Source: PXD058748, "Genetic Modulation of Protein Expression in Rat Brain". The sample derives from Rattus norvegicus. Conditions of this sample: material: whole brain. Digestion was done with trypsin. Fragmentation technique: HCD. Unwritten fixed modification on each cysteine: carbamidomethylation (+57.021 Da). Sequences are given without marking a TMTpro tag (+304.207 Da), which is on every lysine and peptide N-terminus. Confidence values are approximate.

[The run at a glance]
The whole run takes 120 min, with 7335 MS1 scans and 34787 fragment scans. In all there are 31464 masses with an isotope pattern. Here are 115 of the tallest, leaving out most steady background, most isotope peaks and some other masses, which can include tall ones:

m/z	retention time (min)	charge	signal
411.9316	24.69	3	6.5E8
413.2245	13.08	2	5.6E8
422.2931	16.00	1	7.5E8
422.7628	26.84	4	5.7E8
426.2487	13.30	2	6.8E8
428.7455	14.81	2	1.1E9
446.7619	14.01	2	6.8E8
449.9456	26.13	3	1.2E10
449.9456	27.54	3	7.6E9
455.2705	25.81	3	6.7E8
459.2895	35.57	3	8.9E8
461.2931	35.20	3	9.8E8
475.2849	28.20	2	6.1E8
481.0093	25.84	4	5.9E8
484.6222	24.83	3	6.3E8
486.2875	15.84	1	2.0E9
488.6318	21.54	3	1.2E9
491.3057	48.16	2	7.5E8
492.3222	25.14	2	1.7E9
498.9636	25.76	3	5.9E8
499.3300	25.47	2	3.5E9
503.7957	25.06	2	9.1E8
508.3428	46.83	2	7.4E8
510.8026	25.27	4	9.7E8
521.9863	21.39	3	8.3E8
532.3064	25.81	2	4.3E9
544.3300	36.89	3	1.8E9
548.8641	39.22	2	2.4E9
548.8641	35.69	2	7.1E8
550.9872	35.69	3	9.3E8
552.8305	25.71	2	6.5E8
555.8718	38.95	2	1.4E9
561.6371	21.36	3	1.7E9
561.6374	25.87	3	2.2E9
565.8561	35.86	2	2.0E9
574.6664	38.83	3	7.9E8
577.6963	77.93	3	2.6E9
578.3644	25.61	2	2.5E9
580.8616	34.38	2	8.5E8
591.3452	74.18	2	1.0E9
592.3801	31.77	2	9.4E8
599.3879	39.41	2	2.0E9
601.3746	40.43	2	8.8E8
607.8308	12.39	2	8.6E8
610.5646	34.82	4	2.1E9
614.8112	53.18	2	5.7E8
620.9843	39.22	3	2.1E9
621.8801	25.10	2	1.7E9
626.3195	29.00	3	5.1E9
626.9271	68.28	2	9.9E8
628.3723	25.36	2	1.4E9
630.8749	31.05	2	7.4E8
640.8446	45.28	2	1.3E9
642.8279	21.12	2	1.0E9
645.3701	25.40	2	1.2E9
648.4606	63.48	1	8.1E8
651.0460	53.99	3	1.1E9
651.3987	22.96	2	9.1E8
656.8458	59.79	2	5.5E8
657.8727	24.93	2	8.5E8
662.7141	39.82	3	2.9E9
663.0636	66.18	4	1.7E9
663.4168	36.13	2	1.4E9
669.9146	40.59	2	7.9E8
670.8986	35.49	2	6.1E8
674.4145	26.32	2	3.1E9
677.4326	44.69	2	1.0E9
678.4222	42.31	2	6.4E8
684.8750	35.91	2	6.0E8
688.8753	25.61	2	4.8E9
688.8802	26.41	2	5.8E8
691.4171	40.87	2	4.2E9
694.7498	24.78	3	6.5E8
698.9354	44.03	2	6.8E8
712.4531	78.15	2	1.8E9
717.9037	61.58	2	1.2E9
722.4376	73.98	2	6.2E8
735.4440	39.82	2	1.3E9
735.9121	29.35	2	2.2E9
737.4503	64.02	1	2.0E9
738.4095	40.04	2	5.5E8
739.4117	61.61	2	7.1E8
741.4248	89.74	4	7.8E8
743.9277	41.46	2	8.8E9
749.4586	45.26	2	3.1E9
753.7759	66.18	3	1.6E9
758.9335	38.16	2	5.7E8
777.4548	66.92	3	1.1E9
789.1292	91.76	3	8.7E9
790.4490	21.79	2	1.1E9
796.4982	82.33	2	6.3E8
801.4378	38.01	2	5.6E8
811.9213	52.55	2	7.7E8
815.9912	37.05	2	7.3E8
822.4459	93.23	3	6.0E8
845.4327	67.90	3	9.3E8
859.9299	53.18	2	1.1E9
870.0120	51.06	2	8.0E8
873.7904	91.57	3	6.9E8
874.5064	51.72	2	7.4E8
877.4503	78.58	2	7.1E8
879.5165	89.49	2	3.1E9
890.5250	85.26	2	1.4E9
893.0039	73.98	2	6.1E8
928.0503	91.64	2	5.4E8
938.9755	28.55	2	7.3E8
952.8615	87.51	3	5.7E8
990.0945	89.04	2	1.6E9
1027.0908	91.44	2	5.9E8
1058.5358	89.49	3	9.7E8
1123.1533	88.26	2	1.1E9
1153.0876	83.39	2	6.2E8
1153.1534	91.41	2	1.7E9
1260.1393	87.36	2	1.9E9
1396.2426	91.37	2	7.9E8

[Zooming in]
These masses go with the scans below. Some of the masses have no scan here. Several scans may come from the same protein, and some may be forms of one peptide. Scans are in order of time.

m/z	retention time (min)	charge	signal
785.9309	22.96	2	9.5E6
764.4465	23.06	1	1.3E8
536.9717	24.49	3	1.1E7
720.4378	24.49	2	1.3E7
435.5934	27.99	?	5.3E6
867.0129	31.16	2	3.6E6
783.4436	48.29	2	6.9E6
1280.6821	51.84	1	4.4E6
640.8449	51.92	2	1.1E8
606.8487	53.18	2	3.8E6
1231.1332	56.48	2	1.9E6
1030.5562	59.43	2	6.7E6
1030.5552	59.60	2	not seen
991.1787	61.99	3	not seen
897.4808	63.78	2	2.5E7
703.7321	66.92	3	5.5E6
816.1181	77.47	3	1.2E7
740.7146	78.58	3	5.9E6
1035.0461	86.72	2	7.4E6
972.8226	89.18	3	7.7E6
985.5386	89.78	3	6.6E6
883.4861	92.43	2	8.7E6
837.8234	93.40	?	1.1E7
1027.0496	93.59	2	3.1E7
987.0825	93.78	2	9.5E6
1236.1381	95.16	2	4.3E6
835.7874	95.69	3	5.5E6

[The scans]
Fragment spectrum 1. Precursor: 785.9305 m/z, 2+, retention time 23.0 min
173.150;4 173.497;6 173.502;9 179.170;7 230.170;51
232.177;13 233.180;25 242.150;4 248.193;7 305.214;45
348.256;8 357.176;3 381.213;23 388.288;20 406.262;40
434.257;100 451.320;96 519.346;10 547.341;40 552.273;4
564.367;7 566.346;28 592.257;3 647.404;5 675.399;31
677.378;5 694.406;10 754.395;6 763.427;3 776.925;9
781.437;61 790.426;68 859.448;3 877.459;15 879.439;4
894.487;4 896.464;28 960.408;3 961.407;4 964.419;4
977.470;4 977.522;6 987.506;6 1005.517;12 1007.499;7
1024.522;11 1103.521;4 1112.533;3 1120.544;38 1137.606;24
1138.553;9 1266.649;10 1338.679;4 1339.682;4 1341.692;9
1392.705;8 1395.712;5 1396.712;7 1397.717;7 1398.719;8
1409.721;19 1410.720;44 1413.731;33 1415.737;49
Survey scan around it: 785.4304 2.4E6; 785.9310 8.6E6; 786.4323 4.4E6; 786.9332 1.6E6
Fragment assignments: {"internal LQ": 242.150, "intact tag": 305.214, "internal LQD": 357.176, "a1": 406.262, "b1": 434.257, "y1": 451.320, "a2": 519.346, "b2": 547.341, "y2": 566.346, "a3": 647.404, "b3": 675.399, "y3-17": 677.378, "y3": 694.406, "y4-18": 763.427, "precursor-18^2": 776.925, "y4": 781.437, "b4": 790.426, "b5-18": 859.448, "b5": 877.459, "y5-17": 879.439, "y5": 896.464, "a6": 977.522, "b6-18": 987.506, "b6": 1005.517, "y6-17": 1007.499, "y6": 1024.522, "b7-17": 1103.521, "b7": 1120.544, "y7": 1137.606}
Leading candidate: ELQDSQDK
Assignment confidence: almost certain

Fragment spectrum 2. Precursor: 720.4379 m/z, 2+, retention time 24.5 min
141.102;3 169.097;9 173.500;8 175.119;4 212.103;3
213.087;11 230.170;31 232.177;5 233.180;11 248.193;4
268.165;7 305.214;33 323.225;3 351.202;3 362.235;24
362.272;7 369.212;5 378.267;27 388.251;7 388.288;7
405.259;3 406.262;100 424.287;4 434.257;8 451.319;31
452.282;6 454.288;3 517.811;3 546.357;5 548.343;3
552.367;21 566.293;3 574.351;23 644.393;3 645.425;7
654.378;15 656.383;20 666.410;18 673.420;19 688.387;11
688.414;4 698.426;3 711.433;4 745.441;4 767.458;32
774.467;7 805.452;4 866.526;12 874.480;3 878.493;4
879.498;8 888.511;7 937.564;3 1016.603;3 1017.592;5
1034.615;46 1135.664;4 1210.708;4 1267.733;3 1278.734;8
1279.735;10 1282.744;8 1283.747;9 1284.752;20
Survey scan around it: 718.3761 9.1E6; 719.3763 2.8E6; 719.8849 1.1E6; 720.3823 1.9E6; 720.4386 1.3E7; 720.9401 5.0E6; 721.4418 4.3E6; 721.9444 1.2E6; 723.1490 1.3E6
Fragment assignments: {"internal PA-28": 141.102, "internal PA": 169.097, "internal PAV": 268.165, "intact tag": 305.214, "internal PAVT": 369.212, "a1": 378.267, "b1": 406.262, "y1": 451.319, "y7^2": 517.811, "a3": 546.357, "y2": 552.367, "b3": 574.351, "a4": 645.425, "y3": 666.410, "b4": 673.420, "precursor-18^2": 711.433, "y4": 767.458, "b5": 774.467, "y5": 866.526, "b6": 888.511, "y6": 937.564, "y7-18": 1016.603, "y7-17": 1017.592, "y7": 1034.615}
Leading candidate: TPAVTNTK
Assignment confidence: almost certain

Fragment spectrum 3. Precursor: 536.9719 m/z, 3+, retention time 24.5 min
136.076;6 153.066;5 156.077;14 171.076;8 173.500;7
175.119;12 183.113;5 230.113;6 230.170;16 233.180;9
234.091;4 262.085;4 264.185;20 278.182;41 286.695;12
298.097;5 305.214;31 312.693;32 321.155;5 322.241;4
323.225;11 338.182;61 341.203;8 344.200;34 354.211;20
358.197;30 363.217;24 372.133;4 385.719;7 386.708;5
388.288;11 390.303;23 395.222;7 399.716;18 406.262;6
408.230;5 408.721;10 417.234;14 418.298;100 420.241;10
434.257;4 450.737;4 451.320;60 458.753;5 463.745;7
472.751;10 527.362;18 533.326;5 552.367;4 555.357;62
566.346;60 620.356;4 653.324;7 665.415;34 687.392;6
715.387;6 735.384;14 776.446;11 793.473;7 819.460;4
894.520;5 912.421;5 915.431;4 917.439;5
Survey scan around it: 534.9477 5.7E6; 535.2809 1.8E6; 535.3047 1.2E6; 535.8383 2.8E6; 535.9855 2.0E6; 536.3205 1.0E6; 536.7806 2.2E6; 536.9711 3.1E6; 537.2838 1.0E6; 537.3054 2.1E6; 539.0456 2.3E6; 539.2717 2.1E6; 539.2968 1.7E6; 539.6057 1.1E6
Fragment assignments: {"internal TQ": 230.113, "internal CT-28": 234.091, "internal CT": 262.085, "b2^2": 278.182, "internal HC": 298.097, "intact tag": 305.214, "b3^2": 358.197, "a1": 390.303, "b4-18^2": 399.716, "b4^2": 408.721, "b1": 418.298, "y1": 451.320, "b5-18^2": 463.745, "b5^2": 472.751, "a2": 527.362, "b2": 555.357, "y2": 566.346, "y3": 665.415, "a3": 687.392, "b3": 715.387, "y4-17": 776.446, "y4": 793.473, "y5": 894.520}
Leading candidate: LHCTQVDK
Assignment confidence: almost certain

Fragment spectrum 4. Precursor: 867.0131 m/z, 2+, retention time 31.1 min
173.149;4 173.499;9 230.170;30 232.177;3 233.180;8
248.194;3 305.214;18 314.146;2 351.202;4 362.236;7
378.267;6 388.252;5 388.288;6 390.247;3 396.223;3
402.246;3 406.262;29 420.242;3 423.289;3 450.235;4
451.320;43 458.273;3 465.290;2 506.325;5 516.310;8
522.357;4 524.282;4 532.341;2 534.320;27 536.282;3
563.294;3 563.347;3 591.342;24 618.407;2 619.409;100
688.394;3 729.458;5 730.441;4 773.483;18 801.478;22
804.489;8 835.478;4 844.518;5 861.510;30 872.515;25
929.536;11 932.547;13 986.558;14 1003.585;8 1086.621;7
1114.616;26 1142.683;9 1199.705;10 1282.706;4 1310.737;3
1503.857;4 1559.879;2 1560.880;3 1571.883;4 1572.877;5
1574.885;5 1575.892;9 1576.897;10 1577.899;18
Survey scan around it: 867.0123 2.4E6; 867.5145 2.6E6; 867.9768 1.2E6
Fragment assignments: {"intact tag": 305.214, "internal AGGQ": 314.146, "a1": 378.267, "internal QGPL": 396.223, "b1": 406.262, "y1": 451.320, "a2": 506.325, "b2-18": 516.310, "y2": 522.357, "internal PLAGGQ": 524.282, "b2": 534.320, "a3": 563.347, "b3": 591.342, "y3": 619.409, "b4": 688.394, "y4-18": 729.458, "y4-17": 730.441, "a5": 773.483, "b5": 801.478, "y5": 804.489, "a6": 844.518, "y6": 861.510, "b6": 872.515, "b7": 929.536, "y7": 932.547, "b8": 986.558, "a9": 1086.621, "b9": 1114.616, "y9": 1142.683, "y10": 1199.705, "b11": 1282.706, "y11-17": 1310.737}
Leading candidate: TQGPLAGGQPAK
Assignment confidence: almost certain

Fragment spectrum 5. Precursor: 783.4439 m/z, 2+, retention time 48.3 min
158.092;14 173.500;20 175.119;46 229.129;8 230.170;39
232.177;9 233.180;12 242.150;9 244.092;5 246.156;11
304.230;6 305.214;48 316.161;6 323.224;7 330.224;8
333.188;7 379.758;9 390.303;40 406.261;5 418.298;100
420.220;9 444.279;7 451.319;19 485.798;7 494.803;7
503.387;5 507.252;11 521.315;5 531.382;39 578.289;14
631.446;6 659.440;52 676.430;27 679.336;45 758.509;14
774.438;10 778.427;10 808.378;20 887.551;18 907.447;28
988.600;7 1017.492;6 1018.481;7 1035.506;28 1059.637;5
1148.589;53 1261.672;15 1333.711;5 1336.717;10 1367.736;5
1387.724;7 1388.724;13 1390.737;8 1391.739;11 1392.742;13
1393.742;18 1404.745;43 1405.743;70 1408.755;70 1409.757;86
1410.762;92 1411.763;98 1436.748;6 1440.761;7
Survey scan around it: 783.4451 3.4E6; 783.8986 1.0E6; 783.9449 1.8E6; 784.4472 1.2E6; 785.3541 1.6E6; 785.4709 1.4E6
Fragment assignments: {"y1-17": 158.092, "y1": 175.119, "y2-17": 229.129, "internal LQ": 242.150, "y2": 246.156, "intact tag": 305.214, "y3-17": 316.161, "y3": 333.188, "a1": 390.303, "b1": 418.298, "y4": 420.220, "a2": 503.387, "y5": 507.252, "b2": 531.382, "y6": 578.289, "a3": 631.446, "b3": 659.440, "y7": 679.336, "b4": 758.509, "precursor-18^2": 774.438, "y8": 808.378, "b5": 887.551, "y9": 907.447, "b6": 988.600, "y10-18": 1017.492, "y10-17": 1018.481, "y10": 1035.506, "b7": 1059.637, "y11": 1148.589}
Leading candidate: LLQVETASSSAR
Assignment confidence: almost certain

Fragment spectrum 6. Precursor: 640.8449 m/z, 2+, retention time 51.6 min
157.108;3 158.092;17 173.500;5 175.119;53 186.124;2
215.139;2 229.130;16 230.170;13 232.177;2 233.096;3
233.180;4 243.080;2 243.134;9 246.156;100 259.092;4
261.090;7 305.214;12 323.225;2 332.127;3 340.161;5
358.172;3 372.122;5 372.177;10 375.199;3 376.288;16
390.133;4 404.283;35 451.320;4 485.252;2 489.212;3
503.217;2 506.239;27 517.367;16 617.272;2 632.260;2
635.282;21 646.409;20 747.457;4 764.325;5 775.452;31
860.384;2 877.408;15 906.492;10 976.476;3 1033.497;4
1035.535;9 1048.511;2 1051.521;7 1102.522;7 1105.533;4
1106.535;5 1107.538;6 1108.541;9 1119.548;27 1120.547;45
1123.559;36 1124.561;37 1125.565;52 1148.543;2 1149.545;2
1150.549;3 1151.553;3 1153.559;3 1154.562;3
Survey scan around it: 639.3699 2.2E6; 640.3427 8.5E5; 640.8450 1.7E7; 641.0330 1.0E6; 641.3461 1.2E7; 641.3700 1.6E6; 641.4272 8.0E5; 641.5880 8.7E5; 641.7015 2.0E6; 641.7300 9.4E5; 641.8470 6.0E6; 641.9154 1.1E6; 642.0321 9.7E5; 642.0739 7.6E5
Fragment assignments: {"y1-18": 157.108, "y1-17": 158.092, "y1": 175.119, "internal LE-28": 215.139, "y2-17": 229.130, "internal EM-28": 233.096, "internal EM-18": 243.080, "internal LE": 243.134, "y2": 246.156, "internal EE": 259.092, "internal EM": 261.090, "intact tag": 305.214, "internal MEA": 332.127, "y3-17": 358.172, "internal EEM-18": 372.122, "internal LEE": 372.177, "y3": 375.199, "a1": 376.288, "internal EEM": 390.133, "b1": 404.283, "y4-17": 489.212, "internal LEEM": 503.217, "y4": 506.239, "b2": 517.367, "y5-18": 617.272, "y5": 635.282, "b3": 646.409, "a4": 747.457, "y6": 764.325, "b4": 775.452, "y7-17": 860.384, "y7": 877.408, "b5": 906.492, "b6": 1035.535}
Leading candidate: VLEEMEAR
Assignment confidence: almost certain

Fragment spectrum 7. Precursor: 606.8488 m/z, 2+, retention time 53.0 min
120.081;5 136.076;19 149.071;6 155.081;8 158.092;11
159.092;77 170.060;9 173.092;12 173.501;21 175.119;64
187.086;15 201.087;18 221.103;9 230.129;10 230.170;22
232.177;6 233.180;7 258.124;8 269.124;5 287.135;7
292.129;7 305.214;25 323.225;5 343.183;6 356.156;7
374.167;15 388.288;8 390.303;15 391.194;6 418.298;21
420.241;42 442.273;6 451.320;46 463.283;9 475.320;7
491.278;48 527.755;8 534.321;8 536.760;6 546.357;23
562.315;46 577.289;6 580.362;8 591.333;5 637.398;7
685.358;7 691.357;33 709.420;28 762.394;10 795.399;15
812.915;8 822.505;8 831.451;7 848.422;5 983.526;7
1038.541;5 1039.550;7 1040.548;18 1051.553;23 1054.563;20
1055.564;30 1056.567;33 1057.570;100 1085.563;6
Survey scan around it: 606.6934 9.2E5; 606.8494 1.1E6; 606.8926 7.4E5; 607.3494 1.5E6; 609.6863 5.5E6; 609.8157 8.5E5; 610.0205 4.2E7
Fragment assignments: {"imm(Y)": 136.076, "y1-17": 158.092, "y1": 175.119, "y2-17": 287.135, "internal GAY": 292.129, "intact tag": 305.214, "y3-17": 374.167, "a1": 390.303, "y3": 391.194, "b1": 418.298, "b2": 475.320, "b3": 546.357, "b4": 709.420, "y7": 795.399, "b5": 822.505}
Leading candidate: IGAYLSER
Assignment confidence: almost certain

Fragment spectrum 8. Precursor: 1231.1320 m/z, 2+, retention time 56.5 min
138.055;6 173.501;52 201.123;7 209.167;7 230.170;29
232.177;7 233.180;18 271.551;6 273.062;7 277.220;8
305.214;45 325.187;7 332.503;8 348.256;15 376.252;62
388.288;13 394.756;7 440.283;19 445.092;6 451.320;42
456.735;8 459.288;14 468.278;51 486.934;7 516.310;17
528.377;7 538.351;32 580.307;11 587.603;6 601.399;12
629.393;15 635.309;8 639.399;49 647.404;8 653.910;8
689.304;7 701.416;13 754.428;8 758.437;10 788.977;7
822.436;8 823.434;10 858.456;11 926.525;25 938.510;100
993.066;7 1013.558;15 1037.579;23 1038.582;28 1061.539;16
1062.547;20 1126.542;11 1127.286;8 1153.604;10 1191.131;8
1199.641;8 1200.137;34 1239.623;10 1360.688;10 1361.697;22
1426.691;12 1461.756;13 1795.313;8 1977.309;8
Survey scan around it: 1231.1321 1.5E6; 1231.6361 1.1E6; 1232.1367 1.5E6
Fragment assignments: {"intact tag": 305.214, "a1": 348.256, "b1": 376.252, "y1": 451.320, "b2-64": 459.288, "b3-64": 516.310, "y2": 538.351, "b3": 580.307, "b4-64": 629.393, "y3": 639.399, "y4": 754.428, "b5-64": 758.437, "b5": 822.436, "y6": 938.510, "y7": 1037.579, "y7 M+1": 1038.582, "b8-64": 1061.539, "b8-64 M+1": 1062.547, "b11-64": 1360.688}
Leading candidate: AM(+15.99)GIETSDIADVPSDTSK
Assignment confidence: almost certain

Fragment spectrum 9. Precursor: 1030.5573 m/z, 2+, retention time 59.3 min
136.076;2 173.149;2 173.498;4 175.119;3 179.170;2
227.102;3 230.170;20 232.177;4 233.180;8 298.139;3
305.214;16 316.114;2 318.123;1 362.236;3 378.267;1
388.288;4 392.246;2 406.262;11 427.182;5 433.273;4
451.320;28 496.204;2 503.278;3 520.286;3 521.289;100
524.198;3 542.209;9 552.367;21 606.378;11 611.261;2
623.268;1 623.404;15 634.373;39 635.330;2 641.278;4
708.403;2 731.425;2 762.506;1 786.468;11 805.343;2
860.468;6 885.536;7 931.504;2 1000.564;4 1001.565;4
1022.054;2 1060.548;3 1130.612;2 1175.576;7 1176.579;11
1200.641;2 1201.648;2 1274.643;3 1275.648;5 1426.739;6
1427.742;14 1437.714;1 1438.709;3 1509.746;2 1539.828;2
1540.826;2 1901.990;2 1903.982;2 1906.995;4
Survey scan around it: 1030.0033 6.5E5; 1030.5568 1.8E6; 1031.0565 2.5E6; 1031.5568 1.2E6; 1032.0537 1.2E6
Fragment assignments: {"imm(Y)": 136.076, "internal PE": 227.102, "internal PEA": 298.139, "intact tag": 305.214, "internal AED": 316.114, "a1": 378.267, "b1": 406.262, "internal PEAE": 427.182, "y1": 451.320, "b2-18": 503.278, "b2": 521.289, "internal PEAED": 542.209, "y2": 552.367, "a3": 606.378, "y3": 623.404, "b3": 634.373, "internal PEAEDV": 641.278, "b4": 731.425, "y4": 786.468, "b5": 860.468, "y5": 885.536, "b6": 931.504, "y6": 1000.564, "y6 M+1": 1001.565, "b7": 1060.548, "b8": 1175.576, "y8": 1200.641, "y8 M+1": 1201.648, "b9": 1274.643, "y10": 1426.739, "b10": 1437.714, "y11": 1539.828, "y11 M+1": 1540.826}
Leading candidate: TDIPEAEDVYATK
Assignment confidence: almost certain

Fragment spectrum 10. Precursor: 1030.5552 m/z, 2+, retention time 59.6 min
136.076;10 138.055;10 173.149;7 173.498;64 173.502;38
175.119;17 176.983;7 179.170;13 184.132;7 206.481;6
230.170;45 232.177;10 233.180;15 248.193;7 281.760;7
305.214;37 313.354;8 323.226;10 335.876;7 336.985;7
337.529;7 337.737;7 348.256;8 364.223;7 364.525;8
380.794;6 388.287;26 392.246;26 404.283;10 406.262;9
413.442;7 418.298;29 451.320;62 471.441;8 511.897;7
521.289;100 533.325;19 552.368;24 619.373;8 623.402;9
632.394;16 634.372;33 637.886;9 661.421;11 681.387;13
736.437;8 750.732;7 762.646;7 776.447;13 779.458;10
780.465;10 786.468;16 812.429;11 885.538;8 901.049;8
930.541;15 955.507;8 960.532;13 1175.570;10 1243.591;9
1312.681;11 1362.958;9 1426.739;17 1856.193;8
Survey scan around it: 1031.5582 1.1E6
The same precursor as scan 9 and at about the same time. Shared peaks include that scan's b3, b8, y1, y2, y3, y4, y5 and y10.
Fragment assignments: {"imm(Y)": 136.076, "intact tag": 305.214, "b1": 406.262, "y1": 451.320, "b2": 521.289, "y2": 552.368, "y3": 623.402, "b3": 634.372, "y4": 786.468, "y5": 885.538, "b8": 1175.570, "y10": 1426.739}
Leading candidate: TDIPEAEDVYATK
Assignment confidence: almost certain

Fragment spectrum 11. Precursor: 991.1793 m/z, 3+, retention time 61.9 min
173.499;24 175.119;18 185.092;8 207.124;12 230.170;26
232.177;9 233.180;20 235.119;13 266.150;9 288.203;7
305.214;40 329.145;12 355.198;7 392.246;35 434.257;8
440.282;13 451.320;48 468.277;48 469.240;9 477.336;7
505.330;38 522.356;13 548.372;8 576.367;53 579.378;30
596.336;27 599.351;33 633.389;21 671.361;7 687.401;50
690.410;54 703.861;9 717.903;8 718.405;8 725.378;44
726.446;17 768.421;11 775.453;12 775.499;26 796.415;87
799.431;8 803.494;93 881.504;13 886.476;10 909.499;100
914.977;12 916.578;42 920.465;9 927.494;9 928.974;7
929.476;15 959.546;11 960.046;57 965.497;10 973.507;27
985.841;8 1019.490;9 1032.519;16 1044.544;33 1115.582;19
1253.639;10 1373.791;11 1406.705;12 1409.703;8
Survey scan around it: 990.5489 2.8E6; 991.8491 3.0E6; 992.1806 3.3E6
Fragment assignments: {"intact tag": 305.214, "internal QEA": 329.145, "internal PSVA": 355.198, "a1": 440.282, "y1": 451.320, "b1": 468.277, "internal PSVAN": 469.240, "y2-17": 505.330, "y2": 522.356, "y3": 579.378, "b2": 596.336, "y11^2": 703.861, "b3": 725.378, "y4": 726.446, "a4": 768.421, "b4": 796.415, "a5": 881.504, "y5": 886.476, "b5": 909.499, "b15-17^2": 920.465, "b15^2": 928.974, "b15^2 M+1": 929.476, "y6": 973.507, "y7": 1044.544, "y8": 1115.582, "y11": 1406.705}
Leading candidate: YQEALPSVANSTGPHAASCFGAK
Assignment confidence: almost certain

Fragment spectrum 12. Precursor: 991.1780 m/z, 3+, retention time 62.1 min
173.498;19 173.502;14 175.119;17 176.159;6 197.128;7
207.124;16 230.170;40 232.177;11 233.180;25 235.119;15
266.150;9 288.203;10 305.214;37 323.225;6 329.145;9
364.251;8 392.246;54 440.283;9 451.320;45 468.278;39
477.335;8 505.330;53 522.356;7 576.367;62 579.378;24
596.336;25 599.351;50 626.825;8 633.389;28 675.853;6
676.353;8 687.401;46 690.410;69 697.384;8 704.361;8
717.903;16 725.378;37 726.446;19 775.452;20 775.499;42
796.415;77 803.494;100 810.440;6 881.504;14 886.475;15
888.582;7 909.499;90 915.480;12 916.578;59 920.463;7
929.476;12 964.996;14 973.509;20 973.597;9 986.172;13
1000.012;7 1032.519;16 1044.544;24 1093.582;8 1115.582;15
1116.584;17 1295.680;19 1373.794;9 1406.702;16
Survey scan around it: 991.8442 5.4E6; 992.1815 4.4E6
Same precursor as scan 11 and at about the same time. Recurring here: scan 11's y1, y2, y3, y4, y5, y6, y7 and y8.
Fragment assignments: {"intact tag": 305.214, "internal QEA": 329.145, "a1": 440.283, "y1": 451.320, "b1": 468.278, "y2-17": 505.330, "y2": 522.356, "y3": 579.378, "b2": 596.336, "y9^2": 626.825, "a3": 697.384, "b3": 725.378, "y4": 726.446, "b4": 796.415, "a5": 881.504, "y5": 886.475, "b5": 909.499, "b15-17^2": 920.463, "y6": 973.509, "b17^2": 1000.012, "y7": 1044.544, "b7": 1093.582, "y8": 1115.582, "y8 M+1": 1116.584}
Leading candidate: YQEALPSVANSTGPHAASCFGAK
Assignment confidence: almost certain

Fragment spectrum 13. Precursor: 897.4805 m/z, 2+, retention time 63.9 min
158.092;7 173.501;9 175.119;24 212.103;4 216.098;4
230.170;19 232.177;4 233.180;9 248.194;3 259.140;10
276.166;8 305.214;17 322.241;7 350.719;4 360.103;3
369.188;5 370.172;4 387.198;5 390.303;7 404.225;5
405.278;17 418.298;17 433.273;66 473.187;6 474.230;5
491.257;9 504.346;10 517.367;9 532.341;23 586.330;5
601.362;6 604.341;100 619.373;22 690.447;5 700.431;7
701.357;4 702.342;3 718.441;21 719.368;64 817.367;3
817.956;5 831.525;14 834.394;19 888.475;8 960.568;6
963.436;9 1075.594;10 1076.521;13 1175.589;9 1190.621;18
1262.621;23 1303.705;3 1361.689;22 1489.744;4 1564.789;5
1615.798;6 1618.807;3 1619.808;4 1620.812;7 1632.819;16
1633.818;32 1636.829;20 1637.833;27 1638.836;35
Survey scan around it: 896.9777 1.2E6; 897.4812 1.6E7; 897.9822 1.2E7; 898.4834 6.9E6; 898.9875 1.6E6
Fragment assignments: {"y1-17": 158.092, "y1": 175.119, "internal SQ": 216.098, "y2-17": 259.140, "y2": 276.166, "intact tag": 305.214, "internal EDD": 360.103, "y3-17": 387.198, "y3": 404.225, "a1": 405.278, "b1": 433.273, "internal LEDD": 473.187, "y4-17": 474.230, "y4": 491.257, "a2": 504.346, "b2": 532.341, "y5-18": 586.330, "b3-18": 601.362, "y5": 604.341, "b3": 619.373, "a4": 690.447, "b4-18": 700.431, "y6-18": 701.357, "y6-17": 702.342, "b4": 718.441, "y6": 719.368, "y7-17": 817.367, "b5": 831.525, "y7": 834.394, "precursor-18^2": 888.475, "b6": 960.568, "y8": 963.436, "b7": 1075.594, "y9": 1076.521, "y10": 1175.589, "b8": 1190.621, "y11": 1262.621, "b9": 1303.705, "y12": 1361.689}
Leading candidate: QVSVLEDDLSQTR
Assignment confidence: almost certain

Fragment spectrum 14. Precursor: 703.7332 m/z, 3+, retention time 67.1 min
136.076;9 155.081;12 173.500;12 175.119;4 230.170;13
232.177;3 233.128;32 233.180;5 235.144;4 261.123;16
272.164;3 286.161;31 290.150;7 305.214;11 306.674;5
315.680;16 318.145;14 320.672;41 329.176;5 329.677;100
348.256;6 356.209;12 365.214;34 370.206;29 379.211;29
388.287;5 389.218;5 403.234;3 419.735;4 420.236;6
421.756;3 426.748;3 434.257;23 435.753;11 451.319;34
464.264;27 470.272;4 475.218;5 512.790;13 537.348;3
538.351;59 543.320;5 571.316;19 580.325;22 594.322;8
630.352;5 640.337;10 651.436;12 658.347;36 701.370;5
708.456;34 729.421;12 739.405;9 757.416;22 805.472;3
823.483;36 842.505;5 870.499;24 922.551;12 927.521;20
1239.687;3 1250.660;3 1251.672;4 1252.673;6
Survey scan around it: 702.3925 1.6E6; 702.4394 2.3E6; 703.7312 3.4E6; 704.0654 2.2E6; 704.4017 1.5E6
Fragment assignments: {"imm(Y)": 136.076, "internal GP": 155.081, "internal PY-28": 233.128, "internal PY": 261.123, "b2^2": 286.161, "intact tag": 305.214, "internal GPY": 318.145, "b3-18^2": 320.672, "b3^2": 329.677, "b4-18^2": 370.206, "b4^2": 379.211, "b5-18^2": 426.748, "b1": 434.257, "b5^2": 435.753, "y1": 451.319, "b6^2": 464.264, "internal PYVD": 475.218, "b7^2": 512.790, "y2": 538.351, "b2": 571.316, "b8^2": 594.322, "a3": 630.352, "b3-18": 640.337, "y3": 651.436, "b3": 658.347, "b10^2": 701.370, "y4": 708.456, "a4": 729.421, "b4-18": 739.405, "b4": 757.416, "y5-18": 805.472, "y5": 823.483, "a5": 842.505, "b5": 870.499, "y6": 922.551, "b6": 927.521, "y9": 1239.687}
Leading candidate: EHSVLGPYVDGLSK
Assignment confidence: almost certain

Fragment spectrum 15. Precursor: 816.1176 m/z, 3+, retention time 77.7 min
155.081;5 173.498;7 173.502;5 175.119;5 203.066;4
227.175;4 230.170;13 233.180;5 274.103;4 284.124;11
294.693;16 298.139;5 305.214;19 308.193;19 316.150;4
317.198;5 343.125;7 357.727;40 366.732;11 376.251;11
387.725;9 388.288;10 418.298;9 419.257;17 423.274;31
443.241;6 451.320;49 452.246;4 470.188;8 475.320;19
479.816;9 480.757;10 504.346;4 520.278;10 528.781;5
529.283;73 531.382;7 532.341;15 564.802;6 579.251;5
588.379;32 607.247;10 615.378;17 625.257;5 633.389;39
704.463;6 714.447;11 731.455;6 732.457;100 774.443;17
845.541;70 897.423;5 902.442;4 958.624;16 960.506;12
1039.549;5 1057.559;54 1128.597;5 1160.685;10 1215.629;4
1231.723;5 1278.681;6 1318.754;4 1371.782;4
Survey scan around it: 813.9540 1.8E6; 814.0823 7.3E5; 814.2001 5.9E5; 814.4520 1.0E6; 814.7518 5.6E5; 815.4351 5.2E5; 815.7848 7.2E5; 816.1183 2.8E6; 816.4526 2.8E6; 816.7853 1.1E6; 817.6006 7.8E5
Fragment assignments: {"internal PG": 155.081, "internal SD": 203.066, "internal IL": 227.175, "internal SDA": 274.103, "internal PGE": 284.124, "y2^2": 294.693, "internal LSD-18": 298.139, "intact tag": 305.214, "internal LSD": 316.150, "y4^2": 387.725, "b1": 419.257, "y5-18^2": 443.241, "y1": 451.320, "y5^2": 452.246, "internal PGEGE": 470.188, "y6^2": 480.757, "a2": 504.346, "y7-18^2": 520.278, "y7^2": 529.283, "b2": 532.341, "y8^2": 564.802, "y2": 588.379, "internal PGEGEH": 607.247, "b3-18": 615.378, "b3": 633.389, "a4": 704.463, "b4-18": 714.447, "b4": 732.457, "y4": 774.443, "b5": 845.541, "b6": 958.624, "y6": 960.506, "y7-18": 1039.549, "y7": 1057.559, "y8": 1128.597, "b8": 1160.685, "y9": 1215.629, "b9": 1231.723, "b10": 1318.754, "b11-18": 1371.782}
Leading candidate: NLTVILSDASAPGEGEHK
Assignment confidence: almost certain

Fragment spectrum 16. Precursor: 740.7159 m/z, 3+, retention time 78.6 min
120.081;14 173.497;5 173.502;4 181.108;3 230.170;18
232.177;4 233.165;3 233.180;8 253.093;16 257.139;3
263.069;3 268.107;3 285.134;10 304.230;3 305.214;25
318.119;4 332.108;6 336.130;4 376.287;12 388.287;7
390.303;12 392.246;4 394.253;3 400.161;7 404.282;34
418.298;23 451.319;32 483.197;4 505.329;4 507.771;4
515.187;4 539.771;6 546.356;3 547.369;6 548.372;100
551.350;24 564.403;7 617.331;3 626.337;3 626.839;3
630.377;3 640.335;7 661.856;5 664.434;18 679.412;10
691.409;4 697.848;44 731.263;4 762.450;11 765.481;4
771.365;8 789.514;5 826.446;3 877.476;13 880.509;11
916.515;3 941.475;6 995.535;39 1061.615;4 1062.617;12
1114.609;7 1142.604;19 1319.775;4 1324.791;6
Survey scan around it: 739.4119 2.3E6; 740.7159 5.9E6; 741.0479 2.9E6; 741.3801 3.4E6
Fragment assignments: {"imm(F)": 120.081, "internal HD": 253.093, "internal FH-28": 257.139, "internal DM(+15.99)": 263.069, "internal FH": 285.134, "intact tag": 305.214, "internal TDD": 332.108, "a1": 376.287, "internal DFH": 400.161, "b1": 404.282, "y1": 451.319, "y6-64^2": 507.771, "internal DDFH": 515.187, "y6^2": 539.771, "y2": 548.372, "b2": 551.350, "b8^2": 640.335, "b3": 664.434, "y3": 679.412, "b9^2": 697.848, "y4-64": 762.450, "b4": 765.481, "b10^2": 771.365, "y4": 826.446, "y5-64": 877.476, "b5": 880.509, "y5": 941.475, "b6": 995.535, "a7": 1114.609, "b7": 1142.604}
Leading candidate: VFITDDFHDM(+15.99)MPK
Assignment confidence: almost certain

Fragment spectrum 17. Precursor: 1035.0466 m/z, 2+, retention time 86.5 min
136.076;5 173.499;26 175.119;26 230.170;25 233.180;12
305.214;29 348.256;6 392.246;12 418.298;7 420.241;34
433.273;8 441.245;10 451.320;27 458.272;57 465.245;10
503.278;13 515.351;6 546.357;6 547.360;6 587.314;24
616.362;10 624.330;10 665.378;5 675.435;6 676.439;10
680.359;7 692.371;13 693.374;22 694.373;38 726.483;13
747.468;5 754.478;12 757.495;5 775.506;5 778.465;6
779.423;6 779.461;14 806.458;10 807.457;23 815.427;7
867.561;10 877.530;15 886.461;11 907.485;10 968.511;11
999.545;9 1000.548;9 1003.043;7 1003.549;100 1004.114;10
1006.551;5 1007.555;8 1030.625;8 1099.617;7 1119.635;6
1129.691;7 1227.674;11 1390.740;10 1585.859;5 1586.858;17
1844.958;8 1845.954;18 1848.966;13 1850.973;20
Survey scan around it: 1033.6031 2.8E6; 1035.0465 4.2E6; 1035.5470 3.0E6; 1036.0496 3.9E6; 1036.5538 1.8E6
Fragment assignments: {"imm(Y)": 136.076, "y1": 175.119, "intact tag": 305.214, "a1": 392.246, "b1": 420.241, "y4-17": 441.245, "y4": 458.272, "b2-64": 503.278, "y5": 587.314, "b3-64": 616.362, "b3": 680.359, "b4-64": 779.423, "y7": 815.427, "y8": 886.461, "b5-64": 907.485, "y9": 999.545, "y9 M+1": 1000.548, "precursor-64^2": 1003.043, "b6-64": 1006.551, "b7-64": 1119.635, "y14-64": 1585.859}
Leading candidate: DM(+15.99)LYQVLAVEEPSVR
Assignment confidence: almost certain

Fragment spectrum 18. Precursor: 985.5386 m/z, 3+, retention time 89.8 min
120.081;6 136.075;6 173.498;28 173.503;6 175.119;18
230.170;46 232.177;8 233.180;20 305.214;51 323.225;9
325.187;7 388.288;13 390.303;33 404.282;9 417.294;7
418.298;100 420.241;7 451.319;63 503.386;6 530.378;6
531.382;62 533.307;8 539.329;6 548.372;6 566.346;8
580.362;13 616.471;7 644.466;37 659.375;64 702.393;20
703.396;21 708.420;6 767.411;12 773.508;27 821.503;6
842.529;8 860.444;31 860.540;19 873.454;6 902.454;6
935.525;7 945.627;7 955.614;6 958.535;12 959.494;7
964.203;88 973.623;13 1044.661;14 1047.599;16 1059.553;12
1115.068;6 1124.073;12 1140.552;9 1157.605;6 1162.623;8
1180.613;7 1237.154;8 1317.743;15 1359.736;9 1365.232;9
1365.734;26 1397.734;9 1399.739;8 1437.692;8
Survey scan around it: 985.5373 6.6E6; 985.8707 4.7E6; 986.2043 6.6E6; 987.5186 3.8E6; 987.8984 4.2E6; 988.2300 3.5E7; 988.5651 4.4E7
Fragment assignments: {"intact tag": 305.214, "a1": 390.303, "b1": 418.298, "y1": 451.319, "a2": 503.386, "b2": 531.382, "y2": 580.362, "a3": 616.471, "b3": 644.466, "y8^2": 659.375, "y3": 708.420, "y10^2": 767.411, "b4": 773.508, "y4": 821.503, "b5-18": 842.529, "b5": 860.540, "a6": 945.627, "b6-18": 955.614, "precursor-64^3": 964.203, "b6": 973.623, "b7": 1044.661, "y6": 1047.599, "y8": 1317.743}
Leading candidate: LLIESLATM(+15.99)ETDNRPELQEK
Assignment confidence: almost certain

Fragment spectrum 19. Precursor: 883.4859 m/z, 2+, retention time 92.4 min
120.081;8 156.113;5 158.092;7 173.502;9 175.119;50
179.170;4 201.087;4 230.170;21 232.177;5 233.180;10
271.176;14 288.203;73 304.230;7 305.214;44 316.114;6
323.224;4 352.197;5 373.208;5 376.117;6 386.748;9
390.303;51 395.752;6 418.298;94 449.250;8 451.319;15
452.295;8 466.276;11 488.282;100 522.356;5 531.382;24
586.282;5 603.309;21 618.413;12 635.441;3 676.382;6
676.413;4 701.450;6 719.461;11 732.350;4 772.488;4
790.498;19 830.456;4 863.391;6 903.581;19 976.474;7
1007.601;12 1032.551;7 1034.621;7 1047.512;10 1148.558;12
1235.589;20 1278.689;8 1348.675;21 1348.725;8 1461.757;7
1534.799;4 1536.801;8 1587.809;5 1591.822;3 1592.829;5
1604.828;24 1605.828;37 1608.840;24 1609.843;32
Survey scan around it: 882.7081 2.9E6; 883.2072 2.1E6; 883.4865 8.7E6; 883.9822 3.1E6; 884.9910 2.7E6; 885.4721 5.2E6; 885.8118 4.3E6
Fragment assignments: {"y1-17": 158.092, "y1": 175.119, "internal AE": 201.087, "y2-17": 271.176, "y2": 288.203, "intact tag": 305.214, "internal EDA": 316.114, "internal LSTA": 373.208, "internal MED": 376.117, "a1": 390.303, "b1": 418.298, "y4": 488.282, "b2": 531.382, "y5-17": 586.282, "y5": 603.309, "b3": 618.413, "b4-18": 701.450, "b4": 719.461, "y6": 732.350, "b5-18": 772.488, "b5": 790.498, "y7": 863.391, "b6": 903.581, "y8": 976.474, "b7": 1034.621, "y9": 1047.512, "y10": 1148.558, "y11": 1235.589, "b9": 1278.689, "y12": 1348.675}
Leading candidate: LLSTALMEDAEIR
Assignment confidence: almost certain

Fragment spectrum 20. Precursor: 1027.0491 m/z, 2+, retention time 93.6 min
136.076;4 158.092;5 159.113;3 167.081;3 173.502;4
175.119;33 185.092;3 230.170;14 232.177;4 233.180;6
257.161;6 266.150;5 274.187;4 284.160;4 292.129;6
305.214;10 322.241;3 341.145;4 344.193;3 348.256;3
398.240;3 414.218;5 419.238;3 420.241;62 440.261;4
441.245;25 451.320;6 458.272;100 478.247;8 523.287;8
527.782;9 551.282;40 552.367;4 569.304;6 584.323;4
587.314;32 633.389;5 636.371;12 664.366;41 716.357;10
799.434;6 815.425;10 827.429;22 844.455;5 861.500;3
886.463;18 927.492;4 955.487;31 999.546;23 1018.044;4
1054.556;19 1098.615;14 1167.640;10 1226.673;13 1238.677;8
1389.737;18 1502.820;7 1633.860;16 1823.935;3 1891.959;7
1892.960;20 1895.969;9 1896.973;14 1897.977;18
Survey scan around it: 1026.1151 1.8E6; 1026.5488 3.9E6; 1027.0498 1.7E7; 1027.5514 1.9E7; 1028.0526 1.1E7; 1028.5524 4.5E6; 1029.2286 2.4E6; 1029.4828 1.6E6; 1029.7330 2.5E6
Relative to scan 17, the neutral mass is about 15.99 Da lighter. Recurring here: scan 17's b1, y1, y4, y5, y7, y8 and y9. Shifted by that mass: scan 17's b3 to 664.366.
Fragment assignments: {"imm(Y)": 136.076, "y1-17": 158.092, "internal PS-18": 167.081, "y1": 175.119, "internal PS": 185.092, "y2-17": 257.161, "internal PSV-18": 266.150, "y2": 274.187, "internal PSV": 284.160, "internal YQ": 292.129, "intact tag": 305.214, "y3-17": 344.193, "b1": 420.241, "y4-18": 440.261, "y4-17": 441.245, "y4": 458.272, "a2": 523.287, "b2": 551.282, "y5-18": 569.304, "y5": 587.314, "a3": 636.371, "b3": 664.366, "y6": 716.357, "a4": 799.434, "y7": 815.425, "b4": 827.429, "y8": 886.463, "a5": 927.492, "b5": 955.487, "y9": 999.546, "precursor-18^2": 1018.044, "b6": 1054.556, "y10": 1098.615, "b7": 1167.640, "y11": 1226.673, "b8": 1238.677, "y12": 1389.737, "y13": 1502.820, "y14": 1633.860}
Leading candidate: DMLYQVLAVEEPSVR
Assignment confidence: almost certain

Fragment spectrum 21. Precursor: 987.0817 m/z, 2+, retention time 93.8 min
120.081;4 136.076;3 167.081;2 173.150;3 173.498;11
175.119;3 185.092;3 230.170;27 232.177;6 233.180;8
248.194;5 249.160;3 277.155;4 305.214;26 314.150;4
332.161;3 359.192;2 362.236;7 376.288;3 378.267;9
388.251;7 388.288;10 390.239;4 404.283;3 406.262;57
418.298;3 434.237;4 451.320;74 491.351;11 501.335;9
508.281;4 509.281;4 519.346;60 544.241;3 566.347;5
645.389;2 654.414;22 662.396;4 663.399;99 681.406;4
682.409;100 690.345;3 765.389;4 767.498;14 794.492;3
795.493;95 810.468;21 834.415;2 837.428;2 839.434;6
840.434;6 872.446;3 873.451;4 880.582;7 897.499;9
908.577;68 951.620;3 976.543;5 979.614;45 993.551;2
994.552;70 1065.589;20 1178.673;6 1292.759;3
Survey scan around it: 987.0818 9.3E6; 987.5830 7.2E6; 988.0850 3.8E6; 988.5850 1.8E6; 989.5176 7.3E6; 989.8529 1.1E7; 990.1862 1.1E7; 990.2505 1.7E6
Fragment assignments: {"imm(F)": 120.081, "imm(Y)": 136.076, "internal PS-18": 167.081, "internal PS": 185.092, "internal LY-28": 249.160, "internal LY": 277.155, "intact tag": 305.214, "internal PSF-18": 314.150, "internal PSF": 332.161, "a1": 378.267, "internal LYL": 390.239, "b1": 406.262, "y1": 451.320, "a2": 491.351, "b2-18": 501.335, "b2": 519.346, "internal PSFPD": 544.241, "y2": 566.347, "y3-18": 645.389, "a3": 654.414, "y3": 663.399, "b3": 682.409, "a4": 767.498, "b4": 795.493, "y4": 810.468, "a5": 880.582, "y5": 897.499, "b5": 908.577, "a6": 951.620, "y6-18": 976.543, "b6": 979.614, "y6": 994.552, "y7": 1065.589, "y8": 1178.673, "b9-18": 1292.759}
Leading candidate: TLYLLAPSFPDK
Assignment confidence: almost certain

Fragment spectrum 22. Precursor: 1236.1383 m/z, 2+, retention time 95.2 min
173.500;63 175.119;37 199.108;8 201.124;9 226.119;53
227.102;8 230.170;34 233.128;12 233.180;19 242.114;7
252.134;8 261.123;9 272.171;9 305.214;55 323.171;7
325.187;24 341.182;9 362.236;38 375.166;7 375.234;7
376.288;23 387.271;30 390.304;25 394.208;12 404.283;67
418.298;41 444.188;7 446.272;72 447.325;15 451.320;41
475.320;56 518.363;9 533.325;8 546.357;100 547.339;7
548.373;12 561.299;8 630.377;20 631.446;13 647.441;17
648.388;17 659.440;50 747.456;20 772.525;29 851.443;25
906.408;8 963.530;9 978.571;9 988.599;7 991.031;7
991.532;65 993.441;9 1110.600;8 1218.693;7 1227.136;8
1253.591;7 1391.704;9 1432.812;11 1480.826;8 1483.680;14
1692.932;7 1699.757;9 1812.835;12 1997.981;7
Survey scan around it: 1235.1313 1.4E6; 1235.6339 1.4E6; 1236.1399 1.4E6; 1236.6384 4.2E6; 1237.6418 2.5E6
Fragment assignments: {"y1": 175.119, "intact tag": 305.214, "b1": 362.236, "y3": 375.234, "y4": 446.272, "a2": 447.325, "b2": 475.320, "a3": 518.363, "b3": 546.357, "y5": 561.299, "a4": 631.446, "b4": 659.440, "b5": 772.525, "y8": 906.408, "b7": 988.599, "y9": 993.441, "b9": 1218.693, "precursor-18^2": 1227.136, "y11": 1253.591, "y13": 1483.680, "y15": 1699.757, "y16": 1812.835}
Leading candidate: GLAILSETEFLSCANDASIR
Assignment confidence: almost certain

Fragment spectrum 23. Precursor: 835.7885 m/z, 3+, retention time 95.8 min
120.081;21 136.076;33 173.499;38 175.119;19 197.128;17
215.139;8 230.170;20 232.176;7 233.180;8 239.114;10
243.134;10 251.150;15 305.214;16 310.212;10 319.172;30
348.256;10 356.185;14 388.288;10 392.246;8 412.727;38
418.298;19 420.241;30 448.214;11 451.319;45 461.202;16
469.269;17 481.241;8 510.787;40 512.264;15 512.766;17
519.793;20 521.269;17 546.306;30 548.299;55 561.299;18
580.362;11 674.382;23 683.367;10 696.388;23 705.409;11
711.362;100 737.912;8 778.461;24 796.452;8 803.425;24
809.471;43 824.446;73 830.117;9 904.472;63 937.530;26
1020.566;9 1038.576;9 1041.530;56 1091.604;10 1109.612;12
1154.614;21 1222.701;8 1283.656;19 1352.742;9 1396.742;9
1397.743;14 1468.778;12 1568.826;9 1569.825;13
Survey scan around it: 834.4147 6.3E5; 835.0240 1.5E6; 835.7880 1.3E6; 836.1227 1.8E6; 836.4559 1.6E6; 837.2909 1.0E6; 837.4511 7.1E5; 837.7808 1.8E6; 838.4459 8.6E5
Fragment assignments: {"imm(Y)": 136.076, "y1": 175.119, "internal LT-18": 197.128, "internal LT": 215.139, "internal HT": 239.114, "internal LE": 243.134, "internal LH": 251.150, "intact tag": 305.214, "y3": 319.172, "a1": 392.246, "b1": 420.241, "y4": 448.214, "internal ELHT": 481.241, "y9-18^2": 512.264, "y9-18^2 M+1": 512.766, "y9^2": 521.269, "b2": 548.299, "y5": 561.299, "y6": 674.382, "a3": 683.367, "b3": 711.362, "a4": 796.452, "y7": 803.425, "b4": 824.446, "precursor-17^3": 830.117, "y8": 904.472, "b5": 937.530, "b6-18": 1020.566, "b6": 1038.576, "y9": 1041.530, "b7-18": 1091.604, "b7": 1109.612, "y10": 1154.614, "b8": 1222.701, "y11": 1283.656, "y12": 1396.742, "y12 M+1": 1397.743, "y14": 1568.826, "y14 M+1": 1569.825}
Leading candidate: DQYLLTALELHTELLESGR
Assignment confidence: almost certain

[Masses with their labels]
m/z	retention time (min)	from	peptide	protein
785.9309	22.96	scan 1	ELQDSQDK	Cit
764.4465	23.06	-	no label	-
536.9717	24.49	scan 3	LHCTQVDK	Plcb4
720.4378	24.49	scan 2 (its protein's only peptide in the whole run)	TPAVTNTK	Mapk1ip1l (rests on one peptide)
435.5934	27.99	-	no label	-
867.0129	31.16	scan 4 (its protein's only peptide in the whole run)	TQGPLAGGQPAK	Nisch (rests on one peptide)
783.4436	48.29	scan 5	LLQVETASSSAR	Numa1
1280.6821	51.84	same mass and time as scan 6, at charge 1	VLEEMEAR	Lin7a (or a close relative)
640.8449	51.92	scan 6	VLEEMEAR	Lin7a (or a close relative)
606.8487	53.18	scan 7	IGAYLSER	Efr3b
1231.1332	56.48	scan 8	AM(+15.99)GIETSDIADVPSDTSK	Plcb4
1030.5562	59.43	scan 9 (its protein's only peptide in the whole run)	TDIPEAEDVYATK	Lgi4 (rests on one peptide)
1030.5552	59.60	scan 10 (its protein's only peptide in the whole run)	TDIPEAEDVYATK	Lgi4 (rests on one peptide)
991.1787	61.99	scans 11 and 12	YQEALPSVANSTGPHAASCFGAK	Ctnnd1
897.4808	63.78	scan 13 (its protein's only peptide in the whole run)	QVSVLEDDLSQTR	Ndel1 (rests on one peptide)
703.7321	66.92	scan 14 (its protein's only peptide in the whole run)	EHSVLGPYVDGLSK	Kif13b (rests on one peptide)
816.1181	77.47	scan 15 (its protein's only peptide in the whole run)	NLTVILSDASAPGEGEHK	Xrn2 (rests on one peptide)
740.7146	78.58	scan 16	VFITDDFHDM(+15.99)MPK	Hsp90b1
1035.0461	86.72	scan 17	DM(+15.99)LYQVLAVEEPSVR	Spr
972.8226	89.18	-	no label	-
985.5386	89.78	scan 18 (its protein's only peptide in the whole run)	LLIESLATM(+15.99)ETDNRPELQEK	Ecpas (rests on one peptide)
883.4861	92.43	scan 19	LLSTALMEDAEIR	Efr3b
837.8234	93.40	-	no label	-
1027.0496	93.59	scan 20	DMLYQVLAVEEPSVR	Spr
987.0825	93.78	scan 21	TLYLLAPSFPDK	Cit
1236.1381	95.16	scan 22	GLAILSETEFLSCANDASIR	Plaa
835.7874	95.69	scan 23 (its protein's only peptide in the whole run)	DQYLLTALELHTELLESGR	Relch (rests on one peptide)

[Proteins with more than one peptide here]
- Scans 1 and 21: 2 peptides of Citron rho-interacting kinase (Cit, E9PSL7). These scans cover residues 456-463 and 1566-1577 of its 2055 residues.
- Scans 3 and 8: 2 peptides of 1-phosphatidylinositol 4,5-bisphosphate phosphodiesterase beta-4 (Plcb4, Q9QW07). These scans cover residues 854-871 and 956-963 of its 1175 residues.
- Scans 7 and 19: 2 peptides of EFR3 homolog B (Efr3b, A0A8I5ZM57). These scans cover residues 53-60 and 459-471 of its 817 residues.